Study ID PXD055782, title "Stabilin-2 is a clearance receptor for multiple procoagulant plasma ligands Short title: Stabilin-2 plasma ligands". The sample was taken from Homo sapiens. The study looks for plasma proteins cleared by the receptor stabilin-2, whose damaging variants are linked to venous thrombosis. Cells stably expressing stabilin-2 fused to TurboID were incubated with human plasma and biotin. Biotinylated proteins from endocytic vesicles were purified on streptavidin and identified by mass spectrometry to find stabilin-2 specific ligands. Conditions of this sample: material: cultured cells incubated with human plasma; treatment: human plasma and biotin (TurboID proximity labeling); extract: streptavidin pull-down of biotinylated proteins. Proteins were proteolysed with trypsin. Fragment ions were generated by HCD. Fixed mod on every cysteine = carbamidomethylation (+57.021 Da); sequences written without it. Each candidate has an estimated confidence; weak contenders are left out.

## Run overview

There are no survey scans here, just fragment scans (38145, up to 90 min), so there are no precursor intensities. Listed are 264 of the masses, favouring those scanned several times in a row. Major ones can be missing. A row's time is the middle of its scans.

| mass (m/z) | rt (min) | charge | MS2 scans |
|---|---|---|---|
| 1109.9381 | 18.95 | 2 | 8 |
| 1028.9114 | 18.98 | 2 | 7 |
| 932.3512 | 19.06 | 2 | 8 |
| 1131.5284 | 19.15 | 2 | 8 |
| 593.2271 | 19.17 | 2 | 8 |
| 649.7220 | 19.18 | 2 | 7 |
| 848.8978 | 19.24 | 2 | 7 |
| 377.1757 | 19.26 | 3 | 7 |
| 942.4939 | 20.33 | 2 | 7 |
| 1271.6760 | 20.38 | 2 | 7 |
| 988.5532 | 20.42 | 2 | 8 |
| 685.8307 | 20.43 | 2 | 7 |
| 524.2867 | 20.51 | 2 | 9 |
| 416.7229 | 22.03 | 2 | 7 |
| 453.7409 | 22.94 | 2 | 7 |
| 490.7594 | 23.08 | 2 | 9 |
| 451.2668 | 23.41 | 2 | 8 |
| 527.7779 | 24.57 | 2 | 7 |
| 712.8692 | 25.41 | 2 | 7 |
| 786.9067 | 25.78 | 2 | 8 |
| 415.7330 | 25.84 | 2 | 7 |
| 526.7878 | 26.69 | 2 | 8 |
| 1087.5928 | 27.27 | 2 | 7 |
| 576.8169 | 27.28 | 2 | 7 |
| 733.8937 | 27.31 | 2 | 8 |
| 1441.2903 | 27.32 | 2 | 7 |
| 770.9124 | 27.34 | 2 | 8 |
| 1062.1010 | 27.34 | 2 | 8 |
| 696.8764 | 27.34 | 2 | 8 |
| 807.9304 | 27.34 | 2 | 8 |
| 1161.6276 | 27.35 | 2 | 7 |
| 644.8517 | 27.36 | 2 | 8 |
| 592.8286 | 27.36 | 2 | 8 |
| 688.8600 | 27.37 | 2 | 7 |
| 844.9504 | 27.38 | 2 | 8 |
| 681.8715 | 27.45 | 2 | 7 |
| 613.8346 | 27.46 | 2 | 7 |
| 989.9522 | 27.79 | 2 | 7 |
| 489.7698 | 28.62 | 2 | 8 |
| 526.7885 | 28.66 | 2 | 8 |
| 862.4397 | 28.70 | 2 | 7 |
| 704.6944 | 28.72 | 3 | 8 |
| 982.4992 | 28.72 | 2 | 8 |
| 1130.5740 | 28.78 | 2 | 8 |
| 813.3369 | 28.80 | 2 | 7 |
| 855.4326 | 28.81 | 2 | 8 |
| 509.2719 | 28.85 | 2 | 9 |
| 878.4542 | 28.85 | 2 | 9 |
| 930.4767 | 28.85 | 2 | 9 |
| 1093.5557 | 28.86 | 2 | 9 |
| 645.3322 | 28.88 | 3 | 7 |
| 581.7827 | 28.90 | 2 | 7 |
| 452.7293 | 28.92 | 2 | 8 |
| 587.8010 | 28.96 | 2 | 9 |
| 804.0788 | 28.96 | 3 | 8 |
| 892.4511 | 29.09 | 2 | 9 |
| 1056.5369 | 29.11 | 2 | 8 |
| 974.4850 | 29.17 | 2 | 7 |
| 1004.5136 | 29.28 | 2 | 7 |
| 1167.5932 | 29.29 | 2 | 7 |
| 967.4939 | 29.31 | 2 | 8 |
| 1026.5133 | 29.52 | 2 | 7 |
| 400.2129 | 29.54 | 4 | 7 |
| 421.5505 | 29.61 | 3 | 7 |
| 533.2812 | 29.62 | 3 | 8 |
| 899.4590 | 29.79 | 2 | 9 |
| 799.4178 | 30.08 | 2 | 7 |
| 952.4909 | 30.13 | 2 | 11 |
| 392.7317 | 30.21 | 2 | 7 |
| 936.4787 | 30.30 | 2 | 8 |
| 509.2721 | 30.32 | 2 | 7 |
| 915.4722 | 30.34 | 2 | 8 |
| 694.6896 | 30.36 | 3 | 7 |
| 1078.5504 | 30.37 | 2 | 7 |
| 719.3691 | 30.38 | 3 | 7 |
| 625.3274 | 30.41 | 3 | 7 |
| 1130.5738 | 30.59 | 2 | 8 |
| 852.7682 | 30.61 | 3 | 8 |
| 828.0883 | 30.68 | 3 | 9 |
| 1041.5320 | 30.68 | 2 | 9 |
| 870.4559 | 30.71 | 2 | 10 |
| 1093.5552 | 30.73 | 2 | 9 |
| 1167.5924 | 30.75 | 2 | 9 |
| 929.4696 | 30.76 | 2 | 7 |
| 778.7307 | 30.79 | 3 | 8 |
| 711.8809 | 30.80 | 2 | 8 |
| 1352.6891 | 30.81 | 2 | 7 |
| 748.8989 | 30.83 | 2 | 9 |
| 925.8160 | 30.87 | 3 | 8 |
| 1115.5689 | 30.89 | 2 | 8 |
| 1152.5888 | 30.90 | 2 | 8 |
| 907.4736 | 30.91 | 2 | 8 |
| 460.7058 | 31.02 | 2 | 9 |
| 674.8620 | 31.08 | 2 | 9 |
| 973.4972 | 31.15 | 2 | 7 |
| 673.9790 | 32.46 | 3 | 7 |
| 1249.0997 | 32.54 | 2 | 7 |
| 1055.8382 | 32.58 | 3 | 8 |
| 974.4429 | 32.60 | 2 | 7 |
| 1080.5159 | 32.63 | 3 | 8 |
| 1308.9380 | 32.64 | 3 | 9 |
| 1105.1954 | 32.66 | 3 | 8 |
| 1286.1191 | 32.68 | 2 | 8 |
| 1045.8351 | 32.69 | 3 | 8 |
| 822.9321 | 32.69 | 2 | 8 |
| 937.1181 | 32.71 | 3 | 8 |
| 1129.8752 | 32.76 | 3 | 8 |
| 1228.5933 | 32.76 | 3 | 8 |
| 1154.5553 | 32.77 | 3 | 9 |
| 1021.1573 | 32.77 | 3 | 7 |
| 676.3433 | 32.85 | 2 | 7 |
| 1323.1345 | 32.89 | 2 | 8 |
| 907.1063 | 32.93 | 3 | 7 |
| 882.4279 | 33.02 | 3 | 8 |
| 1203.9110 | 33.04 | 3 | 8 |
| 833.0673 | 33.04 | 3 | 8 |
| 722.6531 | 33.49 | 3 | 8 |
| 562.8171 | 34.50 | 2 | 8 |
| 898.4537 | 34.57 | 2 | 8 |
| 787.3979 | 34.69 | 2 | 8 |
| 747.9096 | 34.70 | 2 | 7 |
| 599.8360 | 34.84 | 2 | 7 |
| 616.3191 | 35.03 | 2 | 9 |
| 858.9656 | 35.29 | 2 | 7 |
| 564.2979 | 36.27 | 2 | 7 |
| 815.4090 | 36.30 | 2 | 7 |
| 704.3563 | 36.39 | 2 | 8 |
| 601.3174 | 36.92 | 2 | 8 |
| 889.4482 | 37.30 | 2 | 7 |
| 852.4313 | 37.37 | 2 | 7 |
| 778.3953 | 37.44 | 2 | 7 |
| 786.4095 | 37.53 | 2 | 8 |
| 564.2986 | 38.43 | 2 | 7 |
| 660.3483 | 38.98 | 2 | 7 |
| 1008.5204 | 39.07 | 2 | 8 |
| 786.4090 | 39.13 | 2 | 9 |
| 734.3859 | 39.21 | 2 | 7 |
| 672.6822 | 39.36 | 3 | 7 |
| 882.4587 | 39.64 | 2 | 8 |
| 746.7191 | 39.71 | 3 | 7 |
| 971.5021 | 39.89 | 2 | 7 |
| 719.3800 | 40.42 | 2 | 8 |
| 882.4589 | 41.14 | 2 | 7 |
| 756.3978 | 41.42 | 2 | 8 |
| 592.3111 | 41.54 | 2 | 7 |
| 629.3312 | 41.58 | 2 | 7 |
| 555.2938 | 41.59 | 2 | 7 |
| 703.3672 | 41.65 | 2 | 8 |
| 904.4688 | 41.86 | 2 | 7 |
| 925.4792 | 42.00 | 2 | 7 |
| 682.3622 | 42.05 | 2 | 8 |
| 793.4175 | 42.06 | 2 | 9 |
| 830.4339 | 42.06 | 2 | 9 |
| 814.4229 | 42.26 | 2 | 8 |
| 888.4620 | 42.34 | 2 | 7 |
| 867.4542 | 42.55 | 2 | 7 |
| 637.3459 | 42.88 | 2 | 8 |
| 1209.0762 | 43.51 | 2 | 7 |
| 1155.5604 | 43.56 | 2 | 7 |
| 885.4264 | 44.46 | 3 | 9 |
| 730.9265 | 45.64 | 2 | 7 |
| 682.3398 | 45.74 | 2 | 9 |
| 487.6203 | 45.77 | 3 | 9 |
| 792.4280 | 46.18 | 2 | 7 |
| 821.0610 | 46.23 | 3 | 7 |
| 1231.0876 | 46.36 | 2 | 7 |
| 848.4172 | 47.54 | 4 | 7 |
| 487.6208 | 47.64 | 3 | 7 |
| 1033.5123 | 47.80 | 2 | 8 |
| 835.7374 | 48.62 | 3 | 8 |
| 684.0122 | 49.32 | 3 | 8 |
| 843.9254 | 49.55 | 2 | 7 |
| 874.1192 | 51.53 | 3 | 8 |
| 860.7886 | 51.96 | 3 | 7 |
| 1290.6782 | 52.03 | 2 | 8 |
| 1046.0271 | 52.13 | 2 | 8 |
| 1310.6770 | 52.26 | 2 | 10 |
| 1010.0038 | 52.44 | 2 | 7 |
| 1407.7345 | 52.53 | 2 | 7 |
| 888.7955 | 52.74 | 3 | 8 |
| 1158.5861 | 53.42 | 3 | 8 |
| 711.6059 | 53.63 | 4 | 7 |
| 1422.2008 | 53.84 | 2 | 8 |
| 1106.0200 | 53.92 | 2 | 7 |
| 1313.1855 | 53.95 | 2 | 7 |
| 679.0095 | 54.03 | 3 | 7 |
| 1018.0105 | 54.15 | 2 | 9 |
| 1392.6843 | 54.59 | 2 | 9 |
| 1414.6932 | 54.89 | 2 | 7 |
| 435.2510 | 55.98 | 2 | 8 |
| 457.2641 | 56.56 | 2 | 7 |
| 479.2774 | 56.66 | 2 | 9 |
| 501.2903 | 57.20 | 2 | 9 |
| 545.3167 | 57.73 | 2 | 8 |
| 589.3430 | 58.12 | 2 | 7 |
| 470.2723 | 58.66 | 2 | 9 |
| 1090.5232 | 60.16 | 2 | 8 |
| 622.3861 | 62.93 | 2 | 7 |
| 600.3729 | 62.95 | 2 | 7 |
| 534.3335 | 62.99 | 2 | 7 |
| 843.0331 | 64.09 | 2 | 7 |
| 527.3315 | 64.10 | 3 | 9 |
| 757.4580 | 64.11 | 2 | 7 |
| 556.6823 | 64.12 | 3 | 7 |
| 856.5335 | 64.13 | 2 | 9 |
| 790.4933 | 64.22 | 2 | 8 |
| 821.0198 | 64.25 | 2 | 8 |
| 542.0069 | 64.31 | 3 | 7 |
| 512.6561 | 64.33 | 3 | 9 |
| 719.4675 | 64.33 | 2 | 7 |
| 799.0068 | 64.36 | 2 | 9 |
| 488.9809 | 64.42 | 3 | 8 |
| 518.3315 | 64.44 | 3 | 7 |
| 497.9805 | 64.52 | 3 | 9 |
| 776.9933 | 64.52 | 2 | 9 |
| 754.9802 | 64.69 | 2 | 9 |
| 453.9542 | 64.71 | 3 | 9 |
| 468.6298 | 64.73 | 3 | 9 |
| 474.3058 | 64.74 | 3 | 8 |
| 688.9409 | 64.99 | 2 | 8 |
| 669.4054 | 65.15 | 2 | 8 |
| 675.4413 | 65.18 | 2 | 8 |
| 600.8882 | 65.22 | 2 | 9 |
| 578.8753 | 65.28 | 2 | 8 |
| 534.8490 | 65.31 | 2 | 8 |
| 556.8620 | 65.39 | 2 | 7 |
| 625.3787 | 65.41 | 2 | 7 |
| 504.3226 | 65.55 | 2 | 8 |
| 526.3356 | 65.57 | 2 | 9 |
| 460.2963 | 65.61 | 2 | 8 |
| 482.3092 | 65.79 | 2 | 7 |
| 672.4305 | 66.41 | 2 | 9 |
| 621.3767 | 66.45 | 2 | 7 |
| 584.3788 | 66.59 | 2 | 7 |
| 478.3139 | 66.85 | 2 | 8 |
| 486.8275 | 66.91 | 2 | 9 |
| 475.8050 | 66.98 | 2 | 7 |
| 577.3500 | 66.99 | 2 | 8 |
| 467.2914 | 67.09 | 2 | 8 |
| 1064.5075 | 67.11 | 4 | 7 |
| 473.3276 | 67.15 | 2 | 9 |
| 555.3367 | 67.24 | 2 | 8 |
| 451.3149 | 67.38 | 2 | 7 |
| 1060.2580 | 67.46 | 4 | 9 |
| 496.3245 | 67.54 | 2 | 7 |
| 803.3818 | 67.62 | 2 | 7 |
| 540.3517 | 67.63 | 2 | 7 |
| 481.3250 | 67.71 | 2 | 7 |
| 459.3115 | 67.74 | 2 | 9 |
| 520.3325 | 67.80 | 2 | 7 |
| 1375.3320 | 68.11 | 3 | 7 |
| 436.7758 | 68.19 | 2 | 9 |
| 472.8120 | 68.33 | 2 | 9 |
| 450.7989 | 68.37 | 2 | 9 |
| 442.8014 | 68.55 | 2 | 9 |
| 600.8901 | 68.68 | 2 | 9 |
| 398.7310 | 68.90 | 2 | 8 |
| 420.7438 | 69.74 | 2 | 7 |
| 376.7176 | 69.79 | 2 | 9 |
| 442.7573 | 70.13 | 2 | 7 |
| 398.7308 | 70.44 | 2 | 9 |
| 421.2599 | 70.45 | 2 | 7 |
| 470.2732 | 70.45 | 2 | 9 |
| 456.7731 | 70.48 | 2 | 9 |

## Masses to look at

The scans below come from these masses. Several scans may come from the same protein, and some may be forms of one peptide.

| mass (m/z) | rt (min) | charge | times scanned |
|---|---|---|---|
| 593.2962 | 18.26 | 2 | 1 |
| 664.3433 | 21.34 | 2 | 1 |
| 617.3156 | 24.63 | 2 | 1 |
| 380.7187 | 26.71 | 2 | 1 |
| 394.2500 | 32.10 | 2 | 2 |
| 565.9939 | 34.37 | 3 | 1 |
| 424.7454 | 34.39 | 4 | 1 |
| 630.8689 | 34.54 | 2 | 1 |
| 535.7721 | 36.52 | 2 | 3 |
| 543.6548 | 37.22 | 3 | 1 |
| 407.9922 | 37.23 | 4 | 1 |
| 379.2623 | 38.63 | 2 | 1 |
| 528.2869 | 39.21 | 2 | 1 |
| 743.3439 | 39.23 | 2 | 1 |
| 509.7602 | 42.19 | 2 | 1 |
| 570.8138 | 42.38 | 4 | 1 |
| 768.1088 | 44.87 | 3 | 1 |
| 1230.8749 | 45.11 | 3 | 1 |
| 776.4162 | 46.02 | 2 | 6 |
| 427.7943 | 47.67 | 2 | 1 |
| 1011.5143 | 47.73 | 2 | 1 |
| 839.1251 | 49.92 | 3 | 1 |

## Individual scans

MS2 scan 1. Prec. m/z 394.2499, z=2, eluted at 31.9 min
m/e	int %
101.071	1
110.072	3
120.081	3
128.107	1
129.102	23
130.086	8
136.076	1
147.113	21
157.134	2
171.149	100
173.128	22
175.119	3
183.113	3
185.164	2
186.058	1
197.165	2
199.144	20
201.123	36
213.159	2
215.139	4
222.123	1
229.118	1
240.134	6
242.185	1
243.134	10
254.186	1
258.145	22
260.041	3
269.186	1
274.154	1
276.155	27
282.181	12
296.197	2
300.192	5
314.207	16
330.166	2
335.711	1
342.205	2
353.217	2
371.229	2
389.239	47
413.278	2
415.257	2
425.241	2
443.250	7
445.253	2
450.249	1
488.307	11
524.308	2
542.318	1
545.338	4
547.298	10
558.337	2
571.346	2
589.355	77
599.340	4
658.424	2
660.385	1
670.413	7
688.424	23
Suggested sequence: VVTVLEK (prob. 99%)
Source protein: Biotin--protein ligase (HLCS, P50747)
Assignments: y1 at 147.113; y2 at 276.155; y3 at 389.239; y4 at 488.307; y5 at 589.355; y6 at 688.424; b2 at 199.144; b3 at 300.192; y1-H2O at 129.102; y1-NH3 at 130.086; y2-H2O at 258.145; y3-H2O at 371.229; y5-H2O at 571.346; y6-H2O at 670.413; y6-H2O^2+ at 335.711; b3-H2O at 282.181; a2 at 171.149; internal-VT-CO at 173.128; internal-VT-H2O at 183.113; internal-VL-CO at 185.164; internal-VT at 201.123; internal-VL at 213.159; internal-LE-CO at 215.139; internal-LE at 243.134; internal-TVL-H2O at 296.197; internal-TVL at 314.207; internal-VLE at 342.205; internal-VTVL at 413.278; internal-TVLE at 443.250

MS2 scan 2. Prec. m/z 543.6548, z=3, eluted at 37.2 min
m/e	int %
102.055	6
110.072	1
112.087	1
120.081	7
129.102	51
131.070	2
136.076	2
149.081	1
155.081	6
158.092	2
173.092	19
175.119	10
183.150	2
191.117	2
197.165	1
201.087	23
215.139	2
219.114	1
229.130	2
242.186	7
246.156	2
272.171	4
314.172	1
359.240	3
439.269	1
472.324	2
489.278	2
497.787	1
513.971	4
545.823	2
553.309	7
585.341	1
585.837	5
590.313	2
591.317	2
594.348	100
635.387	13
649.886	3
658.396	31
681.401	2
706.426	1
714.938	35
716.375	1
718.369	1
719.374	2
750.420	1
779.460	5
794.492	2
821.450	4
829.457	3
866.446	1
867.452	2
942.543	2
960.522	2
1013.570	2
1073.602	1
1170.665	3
Suggested sequence: AELKPLRADYLIAR (prob. 99%)
Source protein: Biotin--protein ligase (HLCS, P50747)
Assignments: y1 at 175.119; y2 at 246.156; y3 at 359.240; y4 at 472.324; y5 at 635.387; y6 at 750.420; y7 at 821.450; y8^2+ at 489.278; y9^2+ at 545.823; y10^2+ at 594.348; y11^2+ at 658.396; y11^3+ at 439.269; y12^2+ at 714.938; y13^2+ at 779.460; b2 at 201.087; b3 at 314.172; b9^2+ at 497.787; y1-NH3 at 158.092; y2-NH3 at 229.130; y8-NH3 at 960.522; y9-NH3 at 1073.602; y10-NH3 at 1170.665; y10-H2O^2+ at 585.341; y10-NH3^2+ at 585.837; y11-NH3^2+ at 649.886; y12-NH3^2+ at 706.426; a2 at 173.092; internal-LK at 242.186; internal-PLRAD at 553.309; internal-PLRADY at 716.375; imm. E at 102.055; imm. R-NH3 at 112.087; imm. Y at 136.076

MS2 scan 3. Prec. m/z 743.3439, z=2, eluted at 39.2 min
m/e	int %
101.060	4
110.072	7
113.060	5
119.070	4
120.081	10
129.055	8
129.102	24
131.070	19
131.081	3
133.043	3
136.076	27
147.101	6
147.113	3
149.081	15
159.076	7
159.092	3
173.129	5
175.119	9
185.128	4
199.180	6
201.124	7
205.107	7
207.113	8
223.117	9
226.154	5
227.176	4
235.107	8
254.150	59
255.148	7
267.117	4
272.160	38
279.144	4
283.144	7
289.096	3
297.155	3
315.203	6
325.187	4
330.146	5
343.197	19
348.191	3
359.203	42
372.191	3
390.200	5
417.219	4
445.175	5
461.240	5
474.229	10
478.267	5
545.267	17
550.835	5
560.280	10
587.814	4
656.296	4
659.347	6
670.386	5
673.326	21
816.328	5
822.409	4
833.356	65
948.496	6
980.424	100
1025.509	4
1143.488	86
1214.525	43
Suggested sequence: ASLAYFCQADSPR (prob. 99%)
Source protein: Thioredoxin domain-containing protein 16 (TXNDC16, Q9P2K2)
Assignments: y1 at 175.119; y3 at 359.203; y4 at 474.229; y5 at 545.267; y6 at 673.326; y7 at 833.356; y8 at 980.424; y9 at 1143.488; b2 at 159.076; b3 at 272.160; b4 at 343.197; y2-NH3 at 255.148; y6-NH3 at 656.296; y7-NH3 at 816.328; b3-H2O at 254.150; b4-H2O at 325.187; a2 at 131.081; a4 at 315.203; internal-SL-CO at 173.129; internal-LA at 185.128; internal-SL at 201.124; internal-AY-CO at 207.113; internal-AY at 235.107; internal-CQ at 289.096; internal-LAY at 348.191; imm. F at 120.081; imm. C(cam) at 133.043; imm. Y at 136.076

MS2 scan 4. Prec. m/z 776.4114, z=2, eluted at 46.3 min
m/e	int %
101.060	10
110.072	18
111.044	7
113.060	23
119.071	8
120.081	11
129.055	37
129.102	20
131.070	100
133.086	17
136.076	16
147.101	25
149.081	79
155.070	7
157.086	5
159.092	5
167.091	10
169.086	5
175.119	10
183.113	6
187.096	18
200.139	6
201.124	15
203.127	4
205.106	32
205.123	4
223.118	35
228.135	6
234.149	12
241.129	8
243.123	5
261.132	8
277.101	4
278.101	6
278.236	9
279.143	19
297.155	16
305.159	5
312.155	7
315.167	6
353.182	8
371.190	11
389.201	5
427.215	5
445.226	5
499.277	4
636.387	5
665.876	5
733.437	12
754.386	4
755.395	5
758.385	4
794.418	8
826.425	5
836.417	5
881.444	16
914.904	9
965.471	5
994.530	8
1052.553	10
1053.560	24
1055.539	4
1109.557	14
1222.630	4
Suggested sequence: LSELDLSYNQLTR (prob. 90%)
Source protein: Leucine-rich repeats and immunoglobulin-like domains protein 2 (LRIG2, O94898)
Assignments: y1 at 175.119; y6 at 794.418; y7 at 881.444; y8 at 994.530; y9 at 1109.557; y10 at 1222.630; b2 at 201.124; b7 at 758.385; y6-NH3^2+ at 389.201; b2-H2O at 183.113; b3-H2O at 312.155; imm. Y at 136.076

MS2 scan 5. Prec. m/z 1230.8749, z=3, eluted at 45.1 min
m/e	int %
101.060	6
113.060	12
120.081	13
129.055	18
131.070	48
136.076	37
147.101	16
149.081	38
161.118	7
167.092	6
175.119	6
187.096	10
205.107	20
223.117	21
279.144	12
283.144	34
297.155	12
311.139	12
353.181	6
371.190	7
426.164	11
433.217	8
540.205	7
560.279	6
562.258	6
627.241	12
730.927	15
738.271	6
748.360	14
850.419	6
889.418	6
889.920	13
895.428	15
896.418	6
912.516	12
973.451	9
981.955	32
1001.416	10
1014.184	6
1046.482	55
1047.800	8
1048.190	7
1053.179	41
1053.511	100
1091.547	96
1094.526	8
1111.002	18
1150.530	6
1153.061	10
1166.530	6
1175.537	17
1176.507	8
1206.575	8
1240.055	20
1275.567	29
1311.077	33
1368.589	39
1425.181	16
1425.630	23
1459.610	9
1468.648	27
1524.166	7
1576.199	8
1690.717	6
Suggested sequence: YFDNSQSLDAAEEEPSERGTEEDPVFSVENSGR (prob. 99%)
Source protein: Isoform 2 of Tetratricopeptide repeat protein 17 (TTC17, Q96AE7-2)
Assignments: y1 at 175.119; y4 at 433.217; y5 at 562.258; y7 at 748.360; y8 at 895.428; y10 at 1091.547; y11 at 1206.575; y16^2+ at 889.920; y19^2+ at 1046.482; y20^2+ at 1111.002; y21^2+ at 1175.537; y22^2+ at 1240.055; y23^2+ at 1275.567; y24^2+ at 1311.077; y25^2+ at 1368.589; y27^2+ at 1468.648; y29^2+ at 1576.199; y31^2+ at 1690.717; y32^3+ at 1176.507; b2 at 311.139; b3 at 426.164; b4 at 540.205; b5 at 627.241; y21-H2O^2+ at 1166.530; y28-NH3^2+ at 1524.166; b6-NH3 at 738.271; a2 at 283.144; internal-LDAA at 371.190; imm. F at 120.081; imm. Y at 136.076

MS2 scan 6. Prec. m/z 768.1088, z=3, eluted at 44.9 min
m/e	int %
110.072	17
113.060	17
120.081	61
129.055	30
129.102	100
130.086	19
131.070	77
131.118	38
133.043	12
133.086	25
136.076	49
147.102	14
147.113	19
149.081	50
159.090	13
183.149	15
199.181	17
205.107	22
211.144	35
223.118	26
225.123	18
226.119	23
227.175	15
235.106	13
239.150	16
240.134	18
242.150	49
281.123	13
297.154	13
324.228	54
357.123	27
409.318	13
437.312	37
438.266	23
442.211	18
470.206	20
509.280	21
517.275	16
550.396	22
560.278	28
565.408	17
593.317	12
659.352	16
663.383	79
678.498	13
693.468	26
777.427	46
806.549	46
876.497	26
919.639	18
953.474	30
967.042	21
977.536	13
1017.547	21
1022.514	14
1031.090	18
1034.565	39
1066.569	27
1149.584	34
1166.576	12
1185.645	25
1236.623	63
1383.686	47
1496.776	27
Suggested sequence: LQKPLLILFSDGTVNPQYKK (prob. 99%)
Source protein: Thioredoxin domain-containing protein 16 (TXNDC16, Q9P2K2)
Assignments: y1 at 147.113; y3 at 438.266; y5 at 663.383; y6 at 777.427; y7 at 876.497; y8 at 977.536; y9 at 1034.565; y10 at 1149.584; y11 at 1236.623; y12 at 1383.686; y13 at 1496.776; y17^2+ at 967.042; y18^2+ at 1031.090; b2 at 242.150; b6 at 693.468; b7 at 806.549; b8 at 919.639; y1-H2O at 129.102; y1-NH3 at 130.086; y9-NH3 at 1017.547; b2-NH3 at 225.123; internal-PL-CO at 183.149; internal-LL-CO at 199.181; internal-PL at 211.144; internal-PQ at 226.119; internal-LL at 227.175; internal-FS at 235.106; internal-PLL at 324.228; internal-PLLI at 437.312; internal-PQYK at 517.275; internal-PLLIL at 550.396; imm. F at 120.081; imm. Y at 136.076

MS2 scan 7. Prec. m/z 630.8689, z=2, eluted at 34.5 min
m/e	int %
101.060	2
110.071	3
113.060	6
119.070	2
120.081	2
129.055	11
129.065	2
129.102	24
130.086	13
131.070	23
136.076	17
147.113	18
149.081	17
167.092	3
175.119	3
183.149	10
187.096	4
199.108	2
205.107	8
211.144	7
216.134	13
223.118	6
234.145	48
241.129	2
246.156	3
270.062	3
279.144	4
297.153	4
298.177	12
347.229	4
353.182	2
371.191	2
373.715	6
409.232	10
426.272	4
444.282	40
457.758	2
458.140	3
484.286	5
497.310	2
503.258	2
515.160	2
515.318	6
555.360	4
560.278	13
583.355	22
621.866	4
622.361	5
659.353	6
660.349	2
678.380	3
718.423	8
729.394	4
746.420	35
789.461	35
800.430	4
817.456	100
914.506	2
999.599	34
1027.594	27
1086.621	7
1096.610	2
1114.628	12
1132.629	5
Suggested sequence: REVVVYAPLSK (prob. 99%)
Source protein: Lymphoid-specific helicase (HELLS, Q9NRZ9)
Assignments: y1 at 147.113; y2 at 234.145; y3 at 347.229; y4 at 444.282; y5 at 515.318; y6 at 678.380; b4 at 484.286; b5 at 583.355; b6 at 746.420; b6^2+ at 373.715; b7 at 817.456; b7^2+ at 409.232; b8 at 914.506; b8^2+ at 457.758; b9 at 1027.594; b10 at 1114.628; y1-H2O at 129.102; y1-NH3 at 130.086; y2-H2O at 216.134; y4-H2O at 426.272; y5-H2O at 497.310; y10-H2O at 1086.621; b6-NH3 at 729.394; b7-NH3 at 800.430; b10-H2O at 1096.610; a5 at 555.360; a6 at 718.423; a7 at 789.461; a9 at 999.599; precursor-H2O^2+ at 621.866; precursor-NH3^2+ at 622.361; internal-PL-CO at 183.149; internal-PL at 211.144; internal-PLS at 298.177; imm. Y at 136.076

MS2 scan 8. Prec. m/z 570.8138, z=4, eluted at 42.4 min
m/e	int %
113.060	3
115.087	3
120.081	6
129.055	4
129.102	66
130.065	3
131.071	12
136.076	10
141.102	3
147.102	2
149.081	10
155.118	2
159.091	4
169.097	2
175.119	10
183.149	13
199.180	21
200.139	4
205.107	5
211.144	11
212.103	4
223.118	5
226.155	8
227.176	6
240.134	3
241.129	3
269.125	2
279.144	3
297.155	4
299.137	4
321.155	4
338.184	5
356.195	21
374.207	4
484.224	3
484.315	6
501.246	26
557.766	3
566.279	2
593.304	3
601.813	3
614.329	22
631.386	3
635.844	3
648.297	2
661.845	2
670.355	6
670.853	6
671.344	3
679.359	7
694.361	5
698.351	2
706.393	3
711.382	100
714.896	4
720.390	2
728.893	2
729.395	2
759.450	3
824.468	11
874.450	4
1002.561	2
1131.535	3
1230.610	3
Suggested sequence: LIKEFQDKGPNSVLPLYYR (prob. 99%)
Source protein: Biotin--protein ligase (HLCS, P50747)
Assignments: y1 at 175.119; y2 at 338.184; y3 at 501.246; y4 at 614.329; y5 at 711.382; y5^2+ at 356.195; y6 at 824.468; b2 at 227.176; b4 at 484.315; b5 at 631.386; b8 at 1002.561; b11^2+ at 635.844; b12^2+ at 679.359; b13^2+ at 728.893; y2-NH3 at 321.155; y3-NH3 at 484.224; y5-NH3 at 694.361; b12-H2O^2+ at 670.355; b12-NH3^2+ at 670.853; a2 at 199.180; internal-LP-CO at 183.149; internal-LP at 211.144; internal-PN at 212.103; internal-GPN at 269.125; internal-PNS at 299.137; internal-PLY at 374.207; imm. F at 120.081; imm. Y at 136.076; b13^2+ 13C at 729.395

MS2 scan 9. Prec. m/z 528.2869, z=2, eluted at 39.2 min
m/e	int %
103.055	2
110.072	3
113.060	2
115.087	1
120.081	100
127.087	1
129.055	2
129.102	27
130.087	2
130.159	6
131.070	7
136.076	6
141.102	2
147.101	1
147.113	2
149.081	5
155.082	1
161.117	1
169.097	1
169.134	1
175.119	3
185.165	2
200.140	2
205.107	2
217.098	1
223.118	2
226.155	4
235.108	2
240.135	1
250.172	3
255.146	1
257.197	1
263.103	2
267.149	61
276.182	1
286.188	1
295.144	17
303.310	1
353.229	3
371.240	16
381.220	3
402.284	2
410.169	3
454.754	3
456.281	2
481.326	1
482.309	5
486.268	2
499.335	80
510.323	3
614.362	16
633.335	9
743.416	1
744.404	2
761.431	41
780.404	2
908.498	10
Suggested sequence: FFFDPVRK (prob. 99%)
Source protein: Lymphoid-specific helicase (HELLS, Q9NRZ9)
Assignments: y1 at 147.113; y3 at 402.284; y4 at 499.335; y4^2+ at 250.172; y5 at 614.362; y6 at 761.431; y6^2+ at 381.220; y7 at 908.498; y7^2+ at 454.754; b2 at 295.144; y1-H2O at 129.102; y1-NH3 at 130.087; y2-NH3 at 286.188; y4-H2O at 481.326; y4-NH3 at 482.309; y6-H2O at 743.416; y6-NH3 at 744.404; a2 at 267.149; internal-FD-CO at 235.108; internal-FD at 263.103; internal-PVR at 353.229; internal-FFD at 410.169; imm. F at 120.081

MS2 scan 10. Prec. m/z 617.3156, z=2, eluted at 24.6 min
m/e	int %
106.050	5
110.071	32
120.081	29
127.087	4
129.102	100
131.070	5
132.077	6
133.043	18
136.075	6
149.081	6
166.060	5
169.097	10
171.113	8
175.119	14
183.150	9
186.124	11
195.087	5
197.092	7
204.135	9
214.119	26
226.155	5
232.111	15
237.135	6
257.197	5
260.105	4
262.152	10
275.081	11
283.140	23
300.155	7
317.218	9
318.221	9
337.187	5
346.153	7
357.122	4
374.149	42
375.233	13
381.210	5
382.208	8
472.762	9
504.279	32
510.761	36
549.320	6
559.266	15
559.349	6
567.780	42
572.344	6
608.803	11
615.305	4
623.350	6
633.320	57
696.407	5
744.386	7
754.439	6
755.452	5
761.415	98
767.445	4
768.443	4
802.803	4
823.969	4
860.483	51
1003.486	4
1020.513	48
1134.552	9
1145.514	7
Suggested sequence: VNCVKEEISR (prob. 99%)
Source protein: Thioredoxin domain-containing protein 16 (TXNDC16, Q9P2K2)
Assignments: y1 at 175.119; y2 at 262.152; y3 at 375.233; y4 at 504.279; y5 at 633.320; y6 at 761.415; y6^2+ at 381.210; y7 at 860.483; y8 at 1020.513; y8^2+ at 510.761; y9 at 1134.552; y9^2+ at 567.780; b2 at 214.119; b3 at 374.149; y5-H2O at 615.305; y6-NH3 at 744.386; y8-NH3 at 1003.486; y9-NH3^2+ at 559.266; b2-NH3 at 197.092; b3-NH3 at 357.122; a2 at 186.124; a3 at 346.153; precursor-NH3^2+ at 608.803; internal-CV-CO at 232.111; internal-CV at 260.105; internal-NC at 275.081; imm. C(cam) at 133.043

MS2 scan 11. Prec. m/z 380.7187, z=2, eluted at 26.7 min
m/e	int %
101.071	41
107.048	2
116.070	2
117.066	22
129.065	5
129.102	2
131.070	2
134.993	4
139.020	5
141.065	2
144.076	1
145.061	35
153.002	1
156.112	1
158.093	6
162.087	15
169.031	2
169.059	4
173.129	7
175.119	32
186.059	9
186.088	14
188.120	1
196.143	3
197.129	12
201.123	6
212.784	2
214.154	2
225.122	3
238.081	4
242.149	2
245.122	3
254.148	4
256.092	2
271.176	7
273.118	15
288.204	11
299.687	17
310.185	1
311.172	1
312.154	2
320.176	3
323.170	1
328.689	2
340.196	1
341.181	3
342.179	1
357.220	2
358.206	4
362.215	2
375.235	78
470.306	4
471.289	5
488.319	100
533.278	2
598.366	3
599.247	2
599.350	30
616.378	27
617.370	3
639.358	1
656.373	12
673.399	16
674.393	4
Suggested sequence: SGQLSLR (prob. 99%)
Source protein: Biotin--protein ligase (HLCS, P50747)
Assignments: y1 at 175.119; y2 at 288.204; y3 at 375.235; y4 at 488.319; y5 at 616.378; y6 at 673.399; b2 at 145.061; b3 at 273.118; y1-NH3 at 158.093; y2-NH3 at 271.176; y3-H2O at 357.220; y3-NH3 at 358.206; y4-H2O at 470.306; y4-NH3 at 471.289; y5-H2O at 598.366; y5-NH3 at 599.350; y5-H2O^2+ at 299.687; y6-NH3 at 656.373; y6-NH3^2+ at 328.689; b3-NH3 at 256.092; a2 at 117.066; a3 at 245.122; internal-LS-CO at 173.129; internal-GQ at 186.088; internal-LS at 201.123; internal-QL-CO at 214.154; internal-QL at 242.149; imm. Q at 101.071

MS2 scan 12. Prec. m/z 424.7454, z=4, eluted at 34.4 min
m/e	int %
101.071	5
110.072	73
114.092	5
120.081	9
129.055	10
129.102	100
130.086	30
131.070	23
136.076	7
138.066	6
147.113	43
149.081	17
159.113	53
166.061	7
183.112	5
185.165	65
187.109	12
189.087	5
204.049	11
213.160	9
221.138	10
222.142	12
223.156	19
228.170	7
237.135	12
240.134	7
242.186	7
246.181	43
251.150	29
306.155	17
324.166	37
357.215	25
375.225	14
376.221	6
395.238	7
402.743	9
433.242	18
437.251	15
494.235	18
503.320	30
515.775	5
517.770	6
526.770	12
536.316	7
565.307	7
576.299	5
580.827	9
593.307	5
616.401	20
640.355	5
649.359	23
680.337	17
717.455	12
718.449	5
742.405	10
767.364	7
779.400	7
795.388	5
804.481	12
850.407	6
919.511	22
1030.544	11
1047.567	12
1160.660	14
Suggested sequence: IVSVHLQDSTLKEVK (prob. 99%)
Source protein: Biotin--protein ligase (HLCS, P50747)
Assignments: y1 at 147.113; y2 at 246.181; y3 at 375.225; y4 at 503.320; y5 at 616.401; y6 at 717.455; y7 at 804.481; y7^2+ at 402.743; y8 at 919.511; y9 at 1047.567; y10 at 1160.660; y10^2+ at 580.827; y11^2+ at 649.359; y11^3+ at 433.242; y13^2+ at 742.405; b2 at 213.160; b5 at 536.316; y1-H2O at 129.102; y1-NH3 at 130.086; y2-H2O at 228.170; y3-H2O at 357.215; y9-NH3 at 1030.544; y9-NH3^2+ at 515.775; y11-H2O^2+ at 640.355; a2 at 185.165; internal-VS-CO at 159.113; internal-VS at 187.109; internal-ST at 189.087; internal-HL-CO at 223.156; internal-VH at 237.135; internal-LK at 242.186; internal-HL at 251.150; internal-SVH-H2O at 306.155; internal-SVH at 324.166; internal-SVHL at 437.251; internal-HLQD at 494.235; imm. Q at 101.071; imm. H at 110.072

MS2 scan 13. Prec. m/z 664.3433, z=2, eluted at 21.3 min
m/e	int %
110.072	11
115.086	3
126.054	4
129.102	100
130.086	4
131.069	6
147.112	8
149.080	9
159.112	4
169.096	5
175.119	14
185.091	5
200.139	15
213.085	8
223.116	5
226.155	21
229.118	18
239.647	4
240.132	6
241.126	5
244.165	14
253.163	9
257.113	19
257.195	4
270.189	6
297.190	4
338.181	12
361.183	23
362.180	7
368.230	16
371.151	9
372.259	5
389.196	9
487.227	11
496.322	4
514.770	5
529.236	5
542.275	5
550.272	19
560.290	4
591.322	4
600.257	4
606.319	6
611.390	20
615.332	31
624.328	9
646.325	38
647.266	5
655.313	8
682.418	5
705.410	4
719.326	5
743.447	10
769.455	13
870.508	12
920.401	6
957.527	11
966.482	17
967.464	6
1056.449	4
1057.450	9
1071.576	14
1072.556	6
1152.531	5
Suggested sequence: [+26.0157]-TENSTSAPAAKPK (prob. 80%)
Source protein: Histone H1.0 (H1-0, P07305), if the peptide is right
Assignments: y1 at 147.112; y2 at 244.165; y3 at 372.259; y6 at 611.390; y7 at 682.418; y8 at 769.455; y9 at 870.508; y10 at 957.527; y11 at 1071.576; b2 at 257.113; b3 at 371.151; y1-H2O at 129.102; y1-NH3 at 130.086; y2-H2O at 226.155; a2 at 229.118; internal-APA at 240.132; internal-AKP at 297.190; internal-PAAK at 368.230

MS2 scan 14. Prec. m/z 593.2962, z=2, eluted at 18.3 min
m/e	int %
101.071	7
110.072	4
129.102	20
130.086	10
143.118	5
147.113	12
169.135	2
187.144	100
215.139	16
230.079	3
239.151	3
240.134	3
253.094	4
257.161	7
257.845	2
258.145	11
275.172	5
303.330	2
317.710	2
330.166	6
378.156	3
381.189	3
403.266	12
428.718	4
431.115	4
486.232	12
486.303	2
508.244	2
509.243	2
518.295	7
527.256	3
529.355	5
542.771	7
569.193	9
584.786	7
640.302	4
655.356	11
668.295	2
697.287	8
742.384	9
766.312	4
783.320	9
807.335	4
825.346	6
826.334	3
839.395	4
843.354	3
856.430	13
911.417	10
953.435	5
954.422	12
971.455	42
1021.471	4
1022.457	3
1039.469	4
Suggested sequence: TLDNSHDKQK (prob. 99%)
Source protein: Isoform 2 of Tetratricopeptide repeat protein 17 (TTC17, Q96AE7-2)
Assignments: y1 at 147.113; y2 at 275.172; y3 at 403.266; y4 at 518.295; y5 at 655.356; y6 at 742.384; y7 at 856.430; y7^2+ at 428.718; y8 at 971.455; y8^2+ at 486.232; y9^2+ at 542.771; b2 at 215.139; b3 at 330.166; b6 at 668.295; b7 at 783.320; b8 at 911.417; b9 at 1039.469; y1-H2O at 129.102; y1-NH3 at 130.086; y2-H2O at 257.161; y2-NH3 at 258.145; y7-NH3 at 839.395; y8-H2O at 953.435; y8-NH3 at 954.422; b7-NH3 at 766.312; b9-H2O at 1021.471; b9-NH3 at 1022.457; a2 at 187.144; a6 at 640.302; precursor-NH3^2+ at 584.786; internal-DN at 230.079; internal-HD at 253.094; internal-HDK at 381.189; internal-HDKQ at 509.243; imm. Q at 101.071; imm. H at 110.072

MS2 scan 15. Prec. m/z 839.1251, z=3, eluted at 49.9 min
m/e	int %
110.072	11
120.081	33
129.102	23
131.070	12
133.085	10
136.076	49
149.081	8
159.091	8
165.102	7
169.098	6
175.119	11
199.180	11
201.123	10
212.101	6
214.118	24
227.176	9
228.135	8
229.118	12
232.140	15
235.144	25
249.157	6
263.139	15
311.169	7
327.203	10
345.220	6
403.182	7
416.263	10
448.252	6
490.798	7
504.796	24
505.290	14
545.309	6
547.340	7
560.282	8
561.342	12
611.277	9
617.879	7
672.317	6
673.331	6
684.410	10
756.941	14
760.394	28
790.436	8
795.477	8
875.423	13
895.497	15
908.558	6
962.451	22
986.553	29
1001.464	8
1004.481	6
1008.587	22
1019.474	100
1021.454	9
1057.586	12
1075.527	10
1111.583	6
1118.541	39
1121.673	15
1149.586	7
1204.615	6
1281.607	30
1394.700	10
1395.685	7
Suggested sequence: VNLTGKAPNILLYVGSDSQEALGR (prob. 99%)
Source protein: Biotin--protein ligase (HLCS, P50747)
Assignments: y1 at 175.119; y2 at 232.140; y3 at 345.220; y4 at 416.263; y5 at 545.309; y7 at 760.394; y8 at 875.423; y9 at 962.451; y10 at 1019.474; y11 at 1118.541; y12 at 1281.607; y13 at 1394.700; b2 at 214.118; b3 at 327.203; b7 at 684.410; b9 at 895.497; b9^2+ at 448.252; b10 at 1008.587; b10^2+ at 504.796; b11 at 1121.673; b11^2+ at 561.342; b12^2+ at 617.879; y10-H2O at 1001.464; internal-AP at 169.098; internal-IL-CO at 199.180; internal-PN at 212.101; internal-IL at 227.176; internal-NL at 228.135; internal-YV-CO at 235.144; internal-YV at 263.139; imm. Y at 136.076

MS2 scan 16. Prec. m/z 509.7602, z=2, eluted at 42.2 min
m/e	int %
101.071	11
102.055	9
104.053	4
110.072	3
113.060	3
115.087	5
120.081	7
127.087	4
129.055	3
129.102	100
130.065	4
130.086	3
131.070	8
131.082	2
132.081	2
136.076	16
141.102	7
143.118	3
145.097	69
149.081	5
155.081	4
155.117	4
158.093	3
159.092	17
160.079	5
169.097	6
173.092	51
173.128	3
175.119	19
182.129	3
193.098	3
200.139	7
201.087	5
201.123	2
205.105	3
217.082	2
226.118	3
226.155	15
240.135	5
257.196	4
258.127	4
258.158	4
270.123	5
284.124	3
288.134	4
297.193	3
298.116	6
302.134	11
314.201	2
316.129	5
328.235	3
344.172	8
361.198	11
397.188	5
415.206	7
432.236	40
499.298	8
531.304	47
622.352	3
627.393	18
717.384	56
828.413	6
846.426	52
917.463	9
Suggested sequence: TAEWVAWR (prob. 99%)
Source protein: Thioredoxin domain-containing protein 16 (TXNDC16, Q9P2K2)
Assignments: y1 at 175.119; y2 at 361.198; y3 at 432.236; y4 at 531.304; y5 at 717.384; y6 at 846.426; y7 at 917.463; b2 at 173.092; b3 at 302.134; y1-NH3 at 158.093; y2-NH3 at 344.172; y3-NH3 at 415.206; y6-H2O at 828.413; b2-H2O at 155.081; b3-H2O at 284.124; a2 at 145.097; internal-AE at 201.087; internal-EW-CO at 288.134; internal-EW-H2O at 298.116; internal-EW at 316.129; imm. E at 102.055; imm. W at 159.092

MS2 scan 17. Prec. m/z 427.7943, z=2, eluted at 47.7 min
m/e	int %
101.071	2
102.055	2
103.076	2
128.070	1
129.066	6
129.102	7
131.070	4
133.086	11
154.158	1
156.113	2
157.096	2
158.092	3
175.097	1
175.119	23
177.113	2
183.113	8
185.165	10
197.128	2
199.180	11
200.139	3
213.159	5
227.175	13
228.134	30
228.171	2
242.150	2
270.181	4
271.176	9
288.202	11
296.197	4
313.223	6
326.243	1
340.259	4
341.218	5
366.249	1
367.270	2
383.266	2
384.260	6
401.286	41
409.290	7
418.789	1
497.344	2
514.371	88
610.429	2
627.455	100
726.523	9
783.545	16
Suggested sequence: AGVLLLLR (prob. 99%)
Source protein: Thioredoxin domain-containing protein 16 (TXNDC16, Q9P2K2)
Assignments: y1 at 175.119; y2 at 288.202; y3 at 401.286; y4 at 514.371; y5 at 627.455; y6 at 726.523; y7 at 783.545; b2 at 129.066; b3 at 228.134; b4 at 341.218; y1-NH3 at 158.092; y2-NH3 at 271.176; y3-NH3 at 384.260; y4-NH3 at 497.344; y5-NH3 at 610.429; a2 at 101.071; a3 at 200.139; a4 at 313.223; precursor-H2O^2+ at 418.789; internal-GV-CO at 129.102; internal-GV at 157.096; internal-VL-CO at 185.165; internal-LL-CO at 199.180; internal-VL at 213.159; internal-LL at 227.175; internal-GVL at 270.181; internal-VLL at 326.243; internal-LLL at 340.259; internal-GVLL at 383.266

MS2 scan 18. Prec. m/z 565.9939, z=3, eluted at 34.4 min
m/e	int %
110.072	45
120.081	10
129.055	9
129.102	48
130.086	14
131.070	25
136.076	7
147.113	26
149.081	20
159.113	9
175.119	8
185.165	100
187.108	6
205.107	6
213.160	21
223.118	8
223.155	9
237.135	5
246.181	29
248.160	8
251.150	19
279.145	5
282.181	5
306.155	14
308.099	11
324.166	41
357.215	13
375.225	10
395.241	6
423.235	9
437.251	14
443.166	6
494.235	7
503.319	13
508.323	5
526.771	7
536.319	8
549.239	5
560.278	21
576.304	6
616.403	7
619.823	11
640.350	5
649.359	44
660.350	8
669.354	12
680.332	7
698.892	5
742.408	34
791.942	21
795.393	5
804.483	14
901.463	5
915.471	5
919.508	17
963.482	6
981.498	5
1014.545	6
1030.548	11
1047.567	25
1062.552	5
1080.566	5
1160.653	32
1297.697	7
The same neutral mass as scan 12, in a different charge state and at about the same time. Recurring here: scan 12's y4, y5, y7, y8, y9, y10, y11^2+ and y13^2+.
Suggested sequence: IVSVHLQDSTLKEVK (prob. 99%)
Source protein: Biotin--protein ligase (HLCS, P50747)
Assignments: y1 at 147.113; y2 at 246.181; y3 at 375.225; y4 at 503.319; y5 at 616.403; y7 at 804.483; y8 at 919.508; y9 at 1047.567; y10 at 1160.653; y11^2+ at 649.359; y12^2+ at 698.892; y13^2+ at 742.408; y14^2+ at 791.942; b2 at 213.160; b5 at 536.319; b10 at 1080.566; y1-H2O at 129.102; y1-NH3 at 130.086; y3-H2O at 357.215; y9-NH3 at 1030.548; y11-H2O^2+ at 640.350; b3-H2O at 282.181; b10-H2O at 1062.552; a2 at 185.165; a5 at 508.323; internal-VS-CO at 159.113; internal-VS at 187.108; internal-HL-CO at 223.155; internal-VH at 237.135; internal-HL at 251.150; internal-SVH-H2O at 306.155; internal-SVH at 324.166; internal-VSVH at 423.235; internal-SVHL at 437.251; internal-HLQD at 494.235; imm. H at 110.072

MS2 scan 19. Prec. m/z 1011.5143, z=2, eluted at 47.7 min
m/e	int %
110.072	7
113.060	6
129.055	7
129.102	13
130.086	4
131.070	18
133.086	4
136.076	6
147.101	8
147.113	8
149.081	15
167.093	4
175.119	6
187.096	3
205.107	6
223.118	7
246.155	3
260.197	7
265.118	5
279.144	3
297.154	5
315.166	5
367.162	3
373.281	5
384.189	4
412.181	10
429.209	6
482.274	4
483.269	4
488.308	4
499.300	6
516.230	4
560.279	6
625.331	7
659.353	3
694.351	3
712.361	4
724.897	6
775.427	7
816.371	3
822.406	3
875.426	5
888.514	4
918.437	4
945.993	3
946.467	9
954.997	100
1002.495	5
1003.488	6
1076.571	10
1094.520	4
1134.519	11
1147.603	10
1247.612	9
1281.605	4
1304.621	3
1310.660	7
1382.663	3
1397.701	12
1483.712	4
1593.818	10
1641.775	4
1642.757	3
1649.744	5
Suggested sequence: KGENPVSYAGMLGTEDLLK (prob. 99%)
Source protein: Thioredoxin domain-containing protein 16 (TXNDC16, Q9P2K2)
Assignments: y1 at 147.113; y2 at 260.197; y3 at 373.281; y4 at 488.308; y7 at 775.427; y8 at 888.514; y10 at 1076.571; y11 at 1147.603; y12 at 1310.660; y13 at 1397.701; y15 at 1593.818; b3 at 315.166; b4 at 429.209; b6 at 625.331; b7 at 712.361; b8 at 875.426; b9 at 946.467; b10 at 1003.488; b11 at 1134.519; b12 at 1247.612; b13 at 1304.621; b16 at 1649.744; y1-H2O at 129.102; y1-NH3 at 130.086; b3-H2O at 297.154; b4-NH3 at 412.181; b7-H2O at 694.351; b16-H2O^2+ at 816.371; imm. Y at 136.076

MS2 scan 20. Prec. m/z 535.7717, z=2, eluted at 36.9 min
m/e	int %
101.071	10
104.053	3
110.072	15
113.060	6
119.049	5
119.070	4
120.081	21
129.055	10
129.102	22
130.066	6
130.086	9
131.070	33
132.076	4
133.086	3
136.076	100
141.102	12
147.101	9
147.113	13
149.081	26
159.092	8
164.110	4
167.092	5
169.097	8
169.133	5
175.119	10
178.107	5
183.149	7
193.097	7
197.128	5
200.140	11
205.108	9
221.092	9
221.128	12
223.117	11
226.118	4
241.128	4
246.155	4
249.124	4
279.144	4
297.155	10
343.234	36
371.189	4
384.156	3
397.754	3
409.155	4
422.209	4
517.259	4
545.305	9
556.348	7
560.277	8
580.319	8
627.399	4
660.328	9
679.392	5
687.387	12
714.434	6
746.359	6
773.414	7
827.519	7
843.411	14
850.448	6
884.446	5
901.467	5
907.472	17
Suggested sequence: YGYMNVPVK (prob. 99%)
Source protein: Inactive glycosyltransferase 25 family member 3 (CERCAM, Q5T4B2)
Assignments: y1 at 147.113; y3 at 343.234; y5 at 556.348; y6 at 687.387; y7 at 850.448; y8 at 907.472; b2 at 221.092; b3 at 384.156; y1-H2O at 129.102; y1-NH3 at 130.086; a2 at 193.097; internal-YMN at 409.155; imm. M at 104.053; imm. Y at 136.076

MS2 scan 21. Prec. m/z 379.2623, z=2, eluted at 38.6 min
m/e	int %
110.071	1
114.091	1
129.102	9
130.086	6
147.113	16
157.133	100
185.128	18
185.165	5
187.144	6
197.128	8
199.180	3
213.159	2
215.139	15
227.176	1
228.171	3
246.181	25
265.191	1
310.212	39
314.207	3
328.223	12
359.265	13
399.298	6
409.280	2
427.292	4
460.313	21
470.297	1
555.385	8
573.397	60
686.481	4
Suggested sequence: AILTLVK (prob. 99%)
Source protein: Thioredoxin domain-containing protein 16 (TXNDC16, Q9P2K2)
Assignments: y1 at 147.113; y2 at 246.181; y3 at 359.265; y4 at 460.313; y5 at 573.397; y6 at 686.481; b2 at 185.128; y1-H2O at 129.102; y1-NH3 at 130.086; y2-H2O at 228.171; y5-H2O at 555.385; a2 at 157.133; internal-LV-CO at 185.165; internal-LT-CO at 187.144; internal-LT-H2O at 197.128; internal-IL-CO at 199.180; internal-LV at 213.159; internal-LT at 215.139; internal-IL at 227.176; internal-ILT-H2O at 310.212; internal-TLV at 314.207; internal-ILT at 328.223; internal-LTLV at 427.292

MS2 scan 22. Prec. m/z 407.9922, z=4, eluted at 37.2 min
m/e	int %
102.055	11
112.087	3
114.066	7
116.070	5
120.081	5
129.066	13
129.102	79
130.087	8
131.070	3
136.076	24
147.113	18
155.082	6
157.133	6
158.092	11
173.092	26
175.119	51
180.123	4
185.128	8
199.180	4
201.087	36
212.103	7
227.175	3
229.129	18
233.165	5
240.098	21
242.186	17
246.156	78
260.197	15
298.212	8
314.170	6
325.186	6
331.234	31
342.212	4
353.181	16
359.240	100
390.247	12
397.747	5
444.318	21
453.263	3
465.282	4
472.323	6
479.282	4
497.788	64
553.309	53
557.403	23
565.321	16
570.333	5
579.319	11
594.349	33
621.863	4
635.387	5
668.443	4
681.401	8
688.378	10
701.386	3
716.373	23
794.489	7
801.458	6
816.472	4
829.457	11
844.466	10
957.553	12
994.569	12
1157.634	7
The same neutral mass as scan 2, in a different charge state and at about the same time. Shared peaks include that scan's b3, b9^2+, y1, y2, y3, y4, y5 and y10^2+.
Suggested sequence: AELKPLRADYLIAR (prob. 99%)
Source protein: Biotin--protein ligase (HLCS, P50747)
Assignments: y1 at 175.119; y2 at 246.156; y3 at 359.240; y3^2+ at 180.123; y4 at 472.323; y5 at 635.387; y10^2+ at 594.349; b2 at 201.087; b3 at 314.170; b9 at 994.569; b9^2+ at 497.788; b10 at 1157.634; b10^2+ at 579.319; y1-NH3 at 158.092; y2-NH3 at 229.129; y3-NH3 at 342.212; a2 at 173.092; internal-IA-CO at 157.133; internal-IA at 185.128; internal-LI-CO at 199.180; internal-LI at 227.175; internal-LK at 242.186; internal-LIA at 298.212; internal-PLRAD at 553.309; internal-PLRADY at 716.373; imm. E at 102.055; imm. R-NH3 at 112.087; imm. Y at 136.076

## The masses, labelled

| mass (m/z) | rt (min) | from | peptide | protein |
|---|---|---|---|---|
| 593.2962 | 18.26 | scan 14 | TLDNSHDKQK | TTC17 |
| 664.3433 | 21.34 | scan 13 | [+26.0157]-TENSTSAPAAKPK (uncertain) | H1-0, if the peptide is right |
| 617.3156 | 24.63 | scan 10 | VNCVKEEISR | TXNDC16 |
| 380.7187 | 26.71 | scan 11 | SGQLSLR | HLCS |
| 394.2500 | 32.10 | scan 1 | VVTVLEK | HLCS |
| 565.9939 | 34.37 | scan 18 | IVSVHLQDSTLKEVK | HLCS |
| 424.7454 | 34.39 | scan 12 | IVSVHLQDSTLKEVK | HLCS |
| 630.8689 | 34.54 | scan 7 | REVVVYAPLSK | HELLS |
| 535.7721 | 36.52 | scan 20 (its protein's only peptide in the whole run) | YGYMNVPVK | CERCAM (rests on one peptide) |
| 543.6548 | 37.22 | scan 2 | AELKPLRADYLIAR | HLCS |
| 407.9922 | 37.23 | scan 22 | AELKPLRADYLIAR | HLCS |
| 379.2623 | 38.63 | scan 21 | AILTLVK | TXNDC16 |
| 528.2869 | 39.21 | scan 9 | FFFDPVRK | HELLS |
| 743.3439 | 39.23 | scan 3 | ASLAYFCQADSPR | TXNDC16 |
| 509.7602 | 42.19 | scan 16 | TAEWVAWR | TXNDC16 |
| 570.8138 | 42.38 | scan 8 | LIKEFQDKGPNSVLPLYYR | HLCS |
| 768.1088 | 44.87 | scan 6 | LQKPLLILFSDGTVNPQYKK | TXNDC16 |
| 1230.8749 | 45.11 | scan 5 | YFDNSQSLDAAEEEPSERGTEEDPVFSVENSGR | TTC17 |
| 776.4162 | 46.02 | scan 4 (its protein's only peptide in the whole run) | LSELDLSYNQLTR | LRIG2 (rests on one peptide) |
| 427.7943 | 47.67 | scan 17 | AGVLLLLR | TXNDC16 |
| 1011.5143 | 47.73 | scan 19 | KGENPVSYAGMLGTEDLLK | TXNDC16 |
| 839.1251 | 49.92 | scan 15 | VNLTGKAPNILLYVGSDSQEALGR | HLCS |

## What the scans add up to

- Scans 1, 2, 8, 11, 12, 15, 18 and 22: 6 peptides of Biotin--protein ligase (HLCS, P50747). These scans cover residues 16-30, 155-178, 415-421 and 626-665 of its 726 residues.
- Scans 3, 6, 10, 16, 17, 19 and 21: 7 peptides of Thioredoxin domain-containing protein 16 (TXNDC16, Q9P2K2). These scans cover residues 45-57, 82-91, 289-296, 301-308, 472-490 and 628-654 of its 825 residues.
- Scans 5 and 14: 2 peptides of Isoform 2 of Tetratricopeptide repeat protein 17 (TTC17, Q96AE7-2). These scans cover residues 757-799 of its 956 residues.
- Scans 7 and 9: 2 peptides of Lymphoid-specific helicase (HELLS, Q9NRZ9). These scans cover residues 197-204 and 464-474 of its 838 residues.